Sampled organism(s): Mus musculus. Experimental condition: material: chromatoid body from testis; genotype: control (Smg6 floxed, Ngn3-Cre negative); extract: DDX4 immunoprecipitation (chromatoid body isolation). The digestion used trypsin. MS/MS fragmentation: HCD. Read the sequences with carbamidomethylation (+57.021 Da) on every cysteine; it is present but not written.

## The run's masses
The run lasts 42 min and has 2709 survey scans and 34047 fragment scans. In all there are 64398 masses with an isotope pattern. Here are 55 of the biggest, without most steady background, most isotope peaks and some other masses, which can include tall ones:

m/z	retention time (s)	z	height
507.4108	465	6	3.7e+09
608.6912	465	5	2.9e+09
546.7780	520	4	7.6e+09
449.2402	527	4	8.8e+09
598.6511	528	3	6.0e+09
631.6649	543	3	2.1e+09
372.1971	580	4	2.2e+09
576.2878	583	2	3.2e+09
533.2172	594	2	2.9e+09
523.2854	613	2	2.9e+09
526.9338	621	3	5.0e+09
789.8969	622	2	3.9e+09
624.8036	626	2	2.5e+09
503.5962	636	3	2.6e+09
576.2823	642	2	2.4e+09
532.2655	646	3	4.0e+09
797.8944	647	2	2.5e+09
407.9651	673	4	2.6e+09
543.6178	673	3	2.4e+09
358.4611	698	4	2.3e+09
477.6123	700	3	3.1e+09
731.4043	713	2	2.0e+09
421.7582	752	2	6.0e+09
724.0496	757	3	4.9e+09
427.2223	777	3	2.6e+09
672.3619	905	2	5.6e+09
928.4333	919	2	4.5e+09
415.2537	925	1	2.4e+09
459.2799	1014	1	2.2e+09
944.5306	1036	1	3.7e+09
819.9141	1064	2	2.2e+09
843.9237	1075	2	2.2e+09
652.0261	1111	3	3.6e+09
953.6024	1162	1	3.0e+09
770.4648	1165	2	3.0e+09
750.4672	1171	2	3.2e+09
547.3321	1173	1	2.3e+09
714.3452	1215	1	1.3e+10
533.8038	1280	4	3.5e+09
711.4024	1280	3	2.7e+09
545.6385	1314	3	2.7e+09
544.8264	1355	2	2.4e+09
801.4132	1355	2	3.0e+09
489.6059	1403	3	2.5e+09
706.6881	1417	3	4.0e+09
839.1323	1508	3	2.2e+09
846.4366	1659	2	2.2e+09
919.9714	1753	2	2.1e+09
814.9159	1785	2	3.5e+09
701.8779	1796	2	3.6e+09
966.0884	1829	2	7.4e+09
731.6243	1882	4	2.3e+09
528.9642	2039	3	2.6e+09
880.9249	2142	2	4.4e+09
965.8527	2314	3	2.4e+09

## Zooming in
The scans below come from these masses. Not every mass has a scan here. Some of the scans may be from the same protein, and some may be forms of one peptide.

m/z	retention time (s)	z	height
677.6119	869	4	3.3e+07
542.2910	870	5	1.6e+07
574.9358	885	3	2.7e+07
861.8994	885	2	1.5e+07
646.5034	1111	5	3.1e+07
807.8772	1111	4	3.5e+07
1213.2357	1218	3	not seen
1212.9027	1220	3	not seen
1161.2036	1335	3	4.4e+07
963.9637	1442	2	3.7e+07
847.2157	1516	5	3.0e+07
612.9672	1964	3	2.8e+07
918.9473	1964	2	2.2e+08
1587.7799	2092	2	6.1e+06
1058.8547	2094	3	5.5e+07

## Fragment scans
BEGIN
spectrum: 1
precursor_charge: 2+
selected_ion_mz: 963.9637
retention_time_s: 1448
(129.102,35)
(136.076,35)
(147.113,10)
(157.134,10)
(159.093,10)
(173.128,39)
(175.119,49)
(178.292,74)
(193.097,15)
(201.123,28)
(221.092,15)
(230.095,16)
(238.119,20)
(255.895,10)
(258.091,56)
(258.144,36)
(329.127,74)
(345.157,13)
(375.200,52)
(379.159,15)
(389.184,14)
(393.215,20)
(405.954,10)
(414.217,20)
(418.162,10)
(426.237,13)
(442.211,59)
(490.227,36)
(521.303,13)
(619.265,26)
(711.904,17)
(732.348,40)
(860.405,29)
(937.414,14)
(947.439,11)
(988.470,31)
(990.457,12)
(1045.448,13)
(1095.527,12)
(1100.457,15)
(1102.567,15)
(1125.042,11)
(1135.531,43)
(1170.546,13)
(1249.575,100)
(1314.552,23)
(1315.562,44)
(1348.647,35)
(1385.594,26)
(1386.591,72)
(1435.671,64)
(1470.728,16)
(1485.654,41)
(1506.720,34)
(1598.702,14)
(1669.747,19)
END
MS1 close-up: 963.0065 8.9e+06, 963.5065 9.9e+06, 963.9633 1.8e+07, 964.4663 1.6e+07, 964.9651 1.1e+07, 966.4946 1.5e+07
Possible identities:
1. SLGYASVNFQQLEDAER [99%]
Source protein: Polyadenylate-binding protein (Pabpc6, Q9D4E6)
Fragment assignments: {"y10": 1249.575, "y12": 1435.671, "y3": 375.200, "y1": 175.119, "y9": 1135.531, "y6": 732.348, "a2": 173.128, "b3": 258.144, "y4": 490.227, "y11": 1348.647, "imm(Y)": 136.076, "y13": 1506.720, "y8": 988.470, "y7": 860.405, "b2": 201.123, "y5": 619.265, "int. GYAS": 379.159, "int. GY-CO": 193.097, "int. GY": 221.092}

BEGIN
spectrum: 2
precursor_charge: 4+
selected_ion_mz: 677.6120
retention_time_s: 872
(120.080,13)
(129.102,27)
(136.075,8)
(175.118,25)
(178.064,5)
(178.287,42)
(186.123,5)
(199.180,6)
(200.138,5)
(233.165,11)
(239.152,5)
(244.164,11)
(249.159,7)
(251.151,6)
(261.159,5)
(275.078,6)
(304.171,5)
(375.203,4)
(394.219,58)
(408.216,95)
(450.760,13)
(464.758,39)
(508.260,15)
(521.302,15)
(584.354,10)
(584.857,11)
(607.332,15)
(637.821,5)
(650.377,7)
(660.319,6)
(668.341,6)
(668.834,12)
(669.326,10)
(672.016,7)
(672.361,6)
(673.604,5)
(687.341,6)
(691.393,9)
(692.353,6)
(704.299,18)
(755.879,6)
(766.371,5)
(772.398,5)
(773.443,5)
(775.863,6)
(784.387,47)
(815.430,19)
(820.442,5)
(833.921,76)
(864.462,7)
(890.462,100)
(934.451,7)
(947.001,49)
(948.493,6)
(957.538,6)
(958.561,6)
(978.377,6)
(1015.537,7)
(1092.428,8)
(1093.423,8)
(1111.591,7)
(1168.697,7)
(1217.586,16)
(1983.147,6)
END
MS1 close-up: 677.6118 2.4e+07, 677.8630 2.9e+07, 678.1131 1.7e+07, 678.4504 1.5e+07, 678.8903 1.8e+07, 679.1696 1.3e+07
Possible identities:
1. VRHDVAHLIVGHRPGENEGQAFLR [99%]
Source protein: Disintegrin and metalloproteinase domain-containing protein 1a (Adam1a, Q60813) (or a close relative)
Fragment assignments: {"y16^2": 890.462, "b7^2": 408.216, "y15^2": 833.921, "y17^2": 947.001, "y14^2": 784.387, "b8^2": 464.758, "y1": 175.118, "b7": 815.430, "y11": 1217.586, "b4": 508.260, "b9^2": 521.302, "b5": 607.332, "b2-NH3^2": 120.080, "int. FL-CO": 233.165, "y6": 691.393, "y18^2": 1015.537, "y12^2": 687.341, "y14-NH3^2": 775.863, "int. HL": 251.151, "y13^2": 755.879, "b5^2": 304.171, "y21^3": 772.398, "y7": 820.442, "int. FL": 261.159, "b2-NH3": 239.152}

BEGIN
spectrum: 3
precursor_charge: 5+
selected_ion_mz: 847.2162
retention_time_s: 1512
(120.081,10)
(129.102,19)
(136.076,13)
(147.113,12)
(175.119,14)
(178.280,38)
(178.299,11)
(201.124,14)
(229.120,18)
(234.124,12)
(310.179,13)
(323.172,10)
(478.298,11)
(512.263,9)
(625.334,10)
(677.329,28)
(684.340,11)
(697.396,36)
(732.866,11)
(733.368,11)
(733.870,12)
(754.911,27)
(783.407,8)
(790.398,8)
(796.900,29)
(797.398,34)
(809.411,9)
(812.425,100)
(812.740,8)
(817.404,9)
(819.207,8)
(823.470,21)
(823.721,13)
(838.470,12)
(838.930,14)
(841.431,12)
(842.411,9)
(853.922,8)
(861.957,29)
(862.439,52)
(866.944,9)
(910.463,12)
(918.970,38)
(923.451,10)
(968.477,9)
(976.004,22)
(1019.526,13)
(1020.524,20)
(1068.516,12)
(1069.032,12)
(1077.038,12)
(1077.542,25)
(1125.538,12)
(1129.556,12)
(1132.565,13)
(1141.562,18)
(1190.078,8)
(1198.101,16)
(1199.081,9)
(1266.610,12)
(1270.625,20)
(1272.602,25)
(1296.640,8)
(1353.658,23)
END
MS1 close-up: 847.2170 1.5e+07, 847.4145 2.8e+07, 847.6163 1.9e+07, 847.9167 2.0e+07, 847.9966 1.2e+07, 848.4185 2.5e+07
Possible identities:
1. NFLHLTDKDGEPPQMLLEDSNNVDDSVHDRFIGPLPR as its M+1 isotope [98%]
Source protein: Ubiquitin carboxyl-terminal hydrolase 47 (Usp47, Q8BY87)
Fragment assignments: {"y14^2": 812.425, "y16^2": 918.970, "y12^2": 697.396, "b14^2 M+1": 797.398, "b14^2": 796.900, "y15^2": 861.957, "y13^2": 754.911, "y19^2 M+1": 1077.542, "b24-NH3^2": 1353.658, "y17^2": 976.004, "b11": 1270.625, "b10": 1141.562, "y21^2": 1198.101, "y1": 175.119, "b20-NH3^2": 1132.565, "y18^2": 1019.526, "b13^2 M+2": 733.870, "a2": 234.124, "y19^2": 1077.038, "y16-NH3^2": 910.463, "y19-NH3^2": 1068.516, "b7": 841.431, "y8^2": 478.298, "b12^2": 684.340, "b13^2 M+1": 733.368, "b13^2": 732.866, "imm(F)": 120.081, "b4": 512.263}

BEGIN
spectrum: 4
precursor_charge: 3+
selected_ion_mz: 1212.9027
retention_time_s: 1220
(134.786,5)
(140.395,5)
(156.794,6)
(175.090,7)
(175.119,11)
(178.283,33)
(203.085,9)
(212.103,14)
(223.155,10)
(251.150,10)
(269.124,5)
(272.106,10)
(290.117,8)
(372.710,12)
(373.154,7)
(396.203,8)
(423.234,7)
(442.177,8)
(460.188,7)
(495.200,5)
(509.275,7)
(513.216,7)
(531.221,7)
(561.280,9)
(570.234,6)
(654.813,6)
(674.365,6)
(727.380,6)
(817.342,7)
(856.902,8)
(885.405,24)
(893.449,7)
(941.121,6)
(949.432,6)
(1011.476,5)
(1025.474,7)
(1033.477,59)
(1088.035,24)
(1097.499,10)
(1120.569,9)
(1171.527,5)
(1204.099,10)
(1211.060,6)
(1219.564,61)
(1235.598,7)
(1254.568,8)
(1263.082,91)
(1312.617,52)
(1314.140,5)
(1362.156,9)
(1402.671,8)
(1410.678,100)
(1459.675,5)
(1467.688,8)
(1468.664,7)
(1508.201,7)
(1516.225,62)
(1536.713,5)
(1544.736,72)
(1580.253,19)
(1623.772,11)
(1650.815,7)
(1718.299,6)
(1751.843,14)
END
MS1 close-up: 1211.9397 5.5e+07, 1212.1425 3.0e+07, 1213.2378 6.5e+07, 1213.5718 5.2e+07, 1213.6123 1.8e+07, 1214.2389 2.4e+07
Possible identities:
1. MASTSAGPNPVVSPFQPAQGPSGYCMTATPTQSRR [99%]
Source protein: Polyadenylate-binding protein (Pabpc6, Q9D4E6)
Fragment assignments: {"y26^2": 1410.678, "y23^2": 1263.082, "y29^2": 1544.736, "y28^2": 1516.225, "y22^2": 1219.564, "y19^2": 1033.477, "y24^2": 1312.617, "y16^2": 885.405, "y30^2": 1580.253, "int. PN": 212.103, "y6^2": 372.710, "y1": 175.119, "y31^2": 1623.772, "y20^2": 1097.499, "b3-H2O": 272.106, "y25^2": 1362.156, "b2": 203.085, "y15^2": 856.902, "y27^2": 1467.688, "b3": 290.117, "y23-NH3^2": 1254.568, "a2": 175.090, "b5-H2O": 460.188, "b9": 817.342, "y9^2": 509.275, "y7^2": 423.234, "b4-H2O": 373.154, "b6-H2O": 531.221, "y22-NH3^2": 1211.060, "y6-NH3": 727.380, "y11^2": 654.813, "y17^2": 949.432, "int. GPN": 269.124}
Likely interfering peptide: HIYFITGETKDQVANSAFVER, 2+, precursor 1213.11. Ions: b2 251.150, b4 561.280, b5 674.365, y8 893.449, y10 1120.569, y11 1235.598, y15 1650.815, y16 1751.843

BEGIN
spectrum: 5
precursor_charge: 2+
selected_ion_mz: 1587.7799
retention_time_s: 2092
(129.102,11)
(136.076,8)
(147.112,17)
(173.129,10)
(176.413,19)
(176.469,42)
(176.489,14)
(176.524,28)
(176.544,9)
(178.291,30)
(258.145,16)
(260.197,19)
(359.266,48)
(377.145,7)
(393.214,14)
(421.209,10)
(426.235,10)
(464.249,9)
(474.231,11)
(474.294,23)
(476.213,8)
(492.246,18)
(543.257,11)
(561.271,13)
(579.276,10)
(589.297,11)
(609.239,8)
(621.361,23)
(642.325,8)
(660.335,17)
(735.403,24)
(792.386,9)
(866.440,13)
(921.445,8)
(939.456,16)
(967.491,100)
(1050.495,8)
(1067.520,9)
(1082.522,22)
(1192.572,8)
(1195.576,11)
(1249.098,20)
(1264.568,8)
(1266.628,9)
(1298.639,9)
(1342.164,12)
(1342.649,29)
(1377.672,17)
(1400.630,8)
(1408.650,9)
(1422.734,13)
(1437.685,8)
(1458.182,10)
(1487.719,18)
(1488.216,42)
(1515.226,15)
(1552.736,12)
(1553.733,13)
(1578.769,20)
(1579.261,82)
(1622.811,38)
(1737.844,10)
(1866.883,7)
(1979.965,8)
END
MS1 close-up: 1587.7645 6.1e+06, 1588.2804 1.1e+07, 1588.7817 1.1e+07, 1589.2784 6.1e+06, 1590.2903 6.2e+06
Against scan 1, the neutral mass is about 1247.63 Da heavier. Recurring here: that scan's b3. Shifted by that mass: scan 1's y1 to 1422.734 (y12 here), y3 to 1622.811 (y14 here), y4 to 1737.844 (y15 here), y5 to 1866.883 (y16 here).
Possible identities:
1. SLGYASVNFQQLEDAERALDTMNFDVIK [99%]
Source protein: Polyadenylate-binding protein (Pabpc6, Q9D4E6)
Fragment assignments: {"y8": 967.491, "prec-NH3^2": 1579.261, "y3": 359.266, "y26^2 M+1": 1488.216, "y14": 1622.811, "y6": 735.403, "y4": 474.294, "y5": 621.361, "y9": 1082.522, "prec-H2O^2": 1578.769, "y21^2": 1249.098, "y2": 260.197, "y26^2": 1487.719, "b5": 492.246, "b7-H2O": 660.335, "y24^2": 1377.672, "y1": 147.112, "b3": 258.145, "b9": 939.456, "a4": 393.214, "y7": 866.440, "y12": 1422.734, "b14 M+1": 1553.733, "b6-H2O": 561.271, "y23^2": 1342.164, "b14": 1552.736, "y1-H2O": 129.102, "b11": 1195.576, "b5-H2O": 474.231, "y15": 1737.844, "b26^2": 1458.182, "b4": 421.209, "b6": 579.276, "a2": 173.129, "b8": 792.386, "b10": 1067.520, "a5": 464.249, "y22^2": 1298.639, "b25^2": 1408.650, "y11": 1266.628, "b10-NH3": 1050.495, "imm(Y)": 136.076, "b9-H2O": 921.445, "b13": 1437.685, "b18": 1979.965, "int. NFDV": 476.213, "y16": 1866.883, "int. NFD": 377.145}

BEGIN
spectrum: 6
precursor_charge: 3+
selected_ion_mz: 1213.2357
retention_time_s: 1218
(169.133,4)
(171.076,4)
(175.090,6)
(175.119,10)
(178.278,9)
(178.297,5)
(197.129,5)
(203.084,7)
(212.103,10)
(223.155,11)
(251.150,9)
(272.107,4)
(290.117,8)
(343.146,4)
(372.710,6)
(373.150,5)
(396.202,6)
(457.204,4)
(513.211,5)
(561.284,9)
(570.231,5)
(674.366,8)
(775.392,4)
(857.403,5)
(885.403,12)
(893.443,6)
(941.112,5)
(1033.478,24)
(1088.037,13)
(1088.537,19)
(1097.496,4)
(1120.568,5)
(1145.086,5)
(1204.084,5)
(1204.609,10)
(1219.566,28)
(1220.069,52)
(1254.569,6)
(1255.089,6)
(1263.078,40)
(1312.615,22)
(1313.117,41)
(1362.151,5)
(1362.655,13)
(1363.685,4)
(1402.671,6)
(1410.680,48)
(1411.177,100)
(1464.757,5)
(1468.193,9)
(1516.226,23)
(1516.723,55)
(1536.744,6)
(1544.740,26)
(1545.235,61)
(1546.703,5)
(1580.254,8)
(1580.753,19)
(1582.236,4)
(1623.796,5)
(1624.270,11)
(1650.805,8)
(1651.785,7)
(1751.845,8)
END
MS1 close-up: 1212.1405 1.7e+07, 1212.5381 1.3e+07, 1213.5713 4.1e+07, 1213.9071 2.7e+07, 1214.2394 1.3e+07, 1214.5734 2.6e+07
Against scan 4, the neutral mass is about 1.00 Da heavier. The peaks in common include that scan's y16^2, y19^2, y20^2, y22^2, y23^2, y24^2, y25^2 and y26^2. Moved by the same mass, divided by the ion's charge: scan 4's y27^2 to 1468.193, y28^2 to 1516.723, y29^2 to 1545.235, y30^2 to 1580.753, y31^2 to 1624.270.
Possible identities:
1. MASTSAGPN[+0.9840]PVVSPFQPAQGPSGYCMTATPTQSRR [90%]
2. MASTSAGPNPVVSPFQPAQGPSGYCMTATPTQSRR as its M+1 isotope [5%]
Source protein: Polyadenylate-binding protein (Pabpc6, Q9D4E6)
Fragment assignments (top candidate): {"y26^2 M+1": 1411.177, "y29^2": 1545.235, "y28^2": 1516.723, "y22^2 M+1": 1220.069, "y26^2": 1410.680, "y24^2 M+1": 1313.117, "y23^2": 1263.078, "y22^2": 1219.566, "y19^2": 1033.478, "y24^2": 1312.615, "y30^2": 1580.753, "y25^2 M+1": 1362.655, "y16^2": 885.403, "y31^2": 1624.270, "y1": 175.119, "y27^2": 1468.193, "b3": 290.117, "b17-H2O": 1651.785, "b2": 203.084, "a2": 175.090, "y6^2": 372.710, "y23-NH3^2": 1254.569, "b4-H2O": 373.150, "y25^2": 1362.151, "int. PV": 197.129, "int. PV-CO": 169.133, "y20^2": 1097.496, "b3-H2O": 272.107}

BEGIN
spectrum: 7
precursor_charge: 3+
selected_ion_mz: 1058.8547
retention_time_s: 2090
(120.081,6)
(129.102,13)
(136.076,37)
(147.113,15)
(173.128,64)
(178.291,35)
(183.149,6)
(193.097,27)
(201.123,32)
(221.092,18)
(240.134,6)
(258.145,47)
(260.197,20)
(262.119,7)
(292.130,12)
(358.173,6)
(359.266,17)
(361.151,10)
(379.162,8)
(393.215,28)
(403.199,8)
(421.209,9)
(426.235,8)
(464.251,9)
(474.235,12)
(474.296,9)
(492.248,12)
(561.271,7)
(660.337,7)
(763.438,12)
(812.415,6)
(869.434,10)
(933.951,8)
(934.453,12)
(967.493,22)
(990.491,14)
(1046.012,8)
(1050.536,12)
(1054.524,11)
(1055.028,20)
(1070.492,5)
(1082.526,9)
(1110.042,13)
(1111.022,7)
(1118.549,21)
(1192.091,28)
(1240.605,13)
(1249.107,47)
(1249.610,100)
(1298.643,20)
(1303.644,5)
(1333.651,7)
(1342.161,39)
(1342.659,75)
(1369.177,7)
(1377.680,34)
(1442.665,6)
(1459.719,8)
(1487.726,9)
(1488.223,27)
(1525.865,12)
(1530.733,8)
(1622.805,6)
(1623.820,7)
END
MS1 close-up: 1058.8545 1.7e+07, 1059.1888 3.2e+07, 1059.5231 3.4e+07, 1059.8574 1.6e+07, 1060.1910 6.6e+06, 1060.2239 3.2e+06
Same neutral mass as scan 5, in a different charge state and at about the same time. Recurring here: that scan's y4, y8, y9, y21^2, y22^2, y23^2, y24^2 and y26^2.
Possible identities:
1. SLGYASVNFQQLEDAERALDTMNFDVIK [99%]
Source protein: Polyadenylate-binding protein (Pabpc6, Q9D4E6)
Fragment assignments: {"y11-NH3": 1249.610, "y23^2 M+1": 1342.659, "a2": 173.128, "b3": 258.145, "y21^2": 1249.107, "y23^2": 1342.161, "imm(Y)": 136.076, "y24^2": 1377.680, "b2": 201.123, "a4": 393.215, "y20^2": 1192.091, "int. GY-CO": 193.097, "y26^2 M+1": 1488.223, "y8": 967.493, "y19^2": 1118.549, "y22^2": 1298.643, "y18^2 M+1": 1055.028, "y2": 260.197, "int. GY": 221.092, "y3": 359.266, "y1": 147.113, "b18^2": 990.491, "y19-NH3^2": 1110.042, "y1-H2O": 129.102, "y21-NH3^2": 1240.605, "b5": 492.248, "y16^2 M+1": 934.453, "int. GYA": 292.130, "b5-H2O": 474.235, "y18^2": 1054.524, "y15^2": 869.434, "b4": 421.209, "y4": 474.296, "a5": 464.251, "y9": 1082.526, "y26^2": 1487.726, "int. GYAS": 379.162, "b4-H2O": 403.199, "y16^2": 933.951, "y18-NH3^2": 1046.012, "b7-H2O": 660.337, "y24-NH3^2": 1369.177, "y23-NH3^2": 1333.651, "b6-H2O": 561.271, "int. NF": 262.119, "imm(F)": 120.081, "b3-H2O": 240.134}

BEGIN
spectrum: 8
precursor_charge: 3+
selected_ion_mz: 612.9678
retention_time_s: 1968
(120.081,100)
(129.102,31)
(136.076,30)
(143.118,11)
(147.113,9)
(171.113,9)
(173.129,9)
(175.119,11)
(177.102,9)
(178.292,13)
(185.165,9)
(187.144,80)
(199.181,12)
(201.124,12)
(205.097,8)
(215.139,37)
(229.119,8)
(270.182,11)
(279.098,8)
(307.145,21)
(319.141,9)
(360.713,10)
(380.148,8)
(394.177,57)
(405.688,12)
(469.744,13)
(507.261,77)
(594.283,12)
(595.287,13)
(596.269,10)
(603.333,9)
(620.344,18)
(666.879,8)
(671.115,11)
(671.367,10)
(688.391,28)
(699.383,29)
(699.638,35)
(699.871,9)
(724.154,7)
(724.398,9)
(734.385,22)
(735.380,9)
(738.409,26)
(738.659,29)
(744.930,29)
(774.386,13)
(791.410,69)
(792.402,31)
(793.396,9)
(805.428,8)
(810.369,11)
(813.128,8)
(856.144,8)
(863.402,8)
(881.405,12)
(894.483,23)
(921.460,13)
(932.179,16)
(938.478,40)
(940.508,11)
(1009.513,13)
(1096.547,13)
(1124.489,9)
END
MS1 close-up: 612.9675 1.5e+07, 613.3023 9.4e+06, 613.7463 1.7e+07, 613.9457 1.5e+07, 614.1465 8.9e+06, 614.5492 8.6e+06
Possible identities:
1. TLYDTFSAFGNILSCK [99%]
Source protein: Polyadenylate-binding protein (Pabpc6, Q9D4E6)
Fragment assignments: {"imm(F)": 120.081, "a2": 187.144, "y4": 507.261, "y7": 791.410, "y3": 394.177, "y8": 938.478, "b2": 215.139, "y1-H2O": 129.102, "imm(Y)": 136.076, "y6": 734.385, "y2": 307.145, "y5": 620.344, "y7-NH3": 774.386, "y9": 1009.513, "y8^2": 469.744, "y8-NH3": 921.460, "y10": 1096.547, "b8-H2O": 881.405, "b5": 594.283, "int. LS": 201.124, "b7-H2O": 810.369, "y1": 147.113, "int. FGN": 319.141, "int. LS-CO": 173.129, "int. FG-CO": 177.102, "int. YDT": 380.148, "int. FG": 205.097, "int. YD": 279.098}

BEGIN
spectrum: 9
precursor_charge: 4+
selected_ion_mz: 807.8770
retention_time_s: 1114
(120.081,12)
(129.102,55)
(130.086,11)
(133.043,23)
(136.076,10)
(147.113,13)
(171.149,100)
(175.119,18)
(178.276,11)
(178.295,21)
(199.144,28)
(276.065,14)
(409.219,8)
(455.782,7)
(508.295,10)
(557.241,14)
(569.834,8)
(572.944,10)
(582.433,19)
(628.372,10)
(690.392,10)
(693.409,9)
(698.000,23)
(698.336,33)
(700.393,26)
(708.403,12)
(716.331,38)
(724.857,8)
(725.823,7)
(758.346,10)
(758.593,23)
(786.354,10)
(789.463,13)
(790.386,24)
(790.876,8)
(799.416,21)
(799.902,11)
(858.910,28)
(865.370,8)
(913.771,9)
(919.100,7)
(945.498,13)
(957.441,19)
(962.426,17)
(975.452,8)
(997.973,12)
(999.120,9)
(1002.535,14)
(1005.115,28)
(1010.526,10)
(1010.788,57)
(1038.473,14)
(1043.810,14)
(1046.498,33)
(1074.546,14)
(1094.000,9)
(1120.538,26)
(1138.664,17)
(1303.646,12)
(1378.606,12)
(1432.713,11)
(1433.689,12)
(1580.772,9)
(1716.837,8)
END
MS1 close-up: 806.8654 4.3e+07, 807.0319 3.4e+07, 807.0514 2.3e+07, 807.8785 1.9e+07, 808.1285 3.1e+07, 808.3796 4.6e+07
Possible identities:
1. VVCDENGSKGYGFVHFETQEEAERAIEK [90%]
Source protein: Polyadenylate-binding protein (Pabpc6, Q9D4E6)
Fragment assignments: {"a2": 171.149, "y26^3": 1010.788, "y1-H2O": 129.102, "y14^2": 858.910, "b2": 199.144, "y19^2": 1120.538, "y13^2": 790.386, "imm(C(cam))": 133.043, "y26^4 M+1": 758.593, "y25^3": 957.441, "y9": 1074.546, "y27^3": 1043.810, "y8": 945.498, "y1": 147.113, "y11": 1303.646, "imm(F)": 120.081, "y1-NH3": 130.086, "y14^3": 572.944, "y26^4": 758.346, "imm(Y)": 136.076, "y14": 1716.837, "y24^3": 919.100}

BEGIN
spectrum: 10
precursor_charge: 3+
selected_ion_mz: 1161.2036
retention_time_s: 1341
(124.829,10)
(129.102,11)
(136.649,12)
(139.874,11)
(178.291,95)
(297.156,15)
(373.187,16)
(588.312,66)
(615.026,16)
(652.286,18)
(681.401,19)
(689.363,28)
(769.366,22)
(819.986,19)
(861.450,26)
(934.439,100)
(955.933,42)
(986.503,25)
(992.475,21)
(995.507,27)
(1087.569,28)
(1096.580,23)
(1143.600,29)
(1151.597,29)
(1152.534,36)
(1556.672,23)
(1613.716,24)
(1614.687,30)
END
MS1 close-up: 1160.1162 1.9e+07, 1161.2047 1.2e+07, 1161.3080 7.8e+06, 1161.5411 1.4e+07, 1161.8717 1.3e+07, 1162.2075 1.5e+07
Possible identities:
1. MASTSAGPNPVVSPFQPAQGPSGYCMTATPTQSR as its M+1 isotope [30%]
2. MASTSAGPNPVVSPFQPAQ[+0.9840]GPSGYCMTATPTQSR [25%]
Source protein: Polyadenylate-binding protein (Pabpc6, Q9D4E6), if the peptide is right
Fragment assignments (top candidate): {"y5": 588.312, "y10": 1152.534, "y6": 689.363, "y8": 861.450, "y15": 1613.716, "y14": 1556.672, "y9": 992.475, "y3-NH3": 373.187, "int. QPA": 297.156}

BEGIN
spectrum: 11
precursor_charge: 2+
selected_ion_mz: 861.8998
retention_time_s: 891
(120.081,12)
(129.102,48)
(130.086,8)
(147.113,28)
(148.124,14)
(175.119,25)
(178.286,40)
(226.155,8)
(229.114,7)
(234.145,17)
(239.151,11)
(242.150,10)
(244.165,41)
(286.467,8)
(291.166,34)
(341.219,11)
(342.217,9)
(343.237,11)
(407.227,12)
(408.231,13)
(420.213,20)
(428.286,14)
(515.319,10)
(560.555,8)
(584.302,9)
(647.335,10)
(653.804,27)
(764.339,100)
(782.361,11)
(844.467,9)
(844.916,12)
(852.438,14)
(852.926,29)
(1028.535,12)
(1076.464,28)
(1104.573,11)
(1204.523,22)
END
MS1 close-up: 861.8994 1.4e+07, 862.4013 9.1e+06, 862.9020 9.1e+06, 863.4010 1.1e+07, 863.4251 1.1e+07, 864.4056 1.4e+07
Possible identities:
1. TSLDSRDWDQVEGSK [99%]
Source protein: Calreticulin-3 (Calr3, Q9D9Q6)
Fragment assignments: {"y1-H2O": 129.102, "y3": 291.166, "y1": 147.113, "b9": 1076.464, "y11^2": 653.804, "b10": 1204.523, "y4": 420.213, "y2": 234.145, "y6": 647.335, "y1-NH3": 130.086}

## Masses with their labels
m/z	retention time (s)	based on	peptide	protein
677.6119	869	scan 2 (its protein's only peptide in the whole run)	VRHDVAHLIVGHRPGENEGQAFLR	Adam1a (or a close relative) (rests on one peptide)
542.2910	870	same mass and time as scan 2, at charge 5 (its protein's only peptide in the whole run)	VRHDVAHLIVGHRPGENEGQAFLR	Adam1a (or a close relative) (rests on one peptide)
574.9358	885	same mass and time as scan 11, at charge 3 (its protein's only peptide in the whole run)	TSLDSRDWDQVEGSK	Calr3 (rests on one peptide)
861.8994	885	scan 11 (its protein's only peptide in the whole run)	TSLDSRDWDQVEGSK	Calr3 (rests on one peptide)
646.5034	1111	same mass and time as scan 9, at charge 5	VVCDENGSKGYGFVHFETQEEAERAIEK	Pabpc6
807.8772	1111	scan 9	VVCDENGSKGYGFVHFETQEEAERAIEK	Pabpc6
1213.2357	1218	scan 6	MASTSAGPN[+0.9840]PVVSPFQPAQGPSGYCMTATPTQSRR	Pabpc6
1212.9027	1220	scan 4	MASTSAGPNPVVSPFQPAQGPSGYCMTATPTQSRR	Pabpc6
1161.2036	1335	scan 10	MASTSAGPNPVVSPFQPAQGPSGYCMTATPTQSR as its M+1 isotope (only a guess)	Pabpc6, if the peptide is right
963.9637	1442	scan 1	SLGYASVNFQQLEDAER	Pabpc6
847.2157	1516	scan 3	NFLHLTDKDGEPPQMLLEDSNNVDDSVHDRFIGPLPR as its M+1 isotope	Usp47
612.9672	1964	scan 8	TLYDTFSAFGNILSCK	Pabpc6
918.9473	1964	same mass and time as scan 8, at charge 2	TLYDTFSAFGNILSCK	Pabpc6
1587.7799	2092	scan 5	SLGYASVNFQQLEDAERALDTMNFDVIK	Pabpc6
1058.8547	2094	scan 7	SLGYASVNFQQLEDAERALDTMNFDVIK	Pabpc6

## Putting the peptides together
- Scans 1, 4, 5, 6, 7, 8 and 9: 5 peptides of Polyadenylate-binding protein (Pabpc6, Q9D4E6). These scans cover residues 51-78, 114-157 and 396-430 of its 643 residues. Scan 10 may belong here too.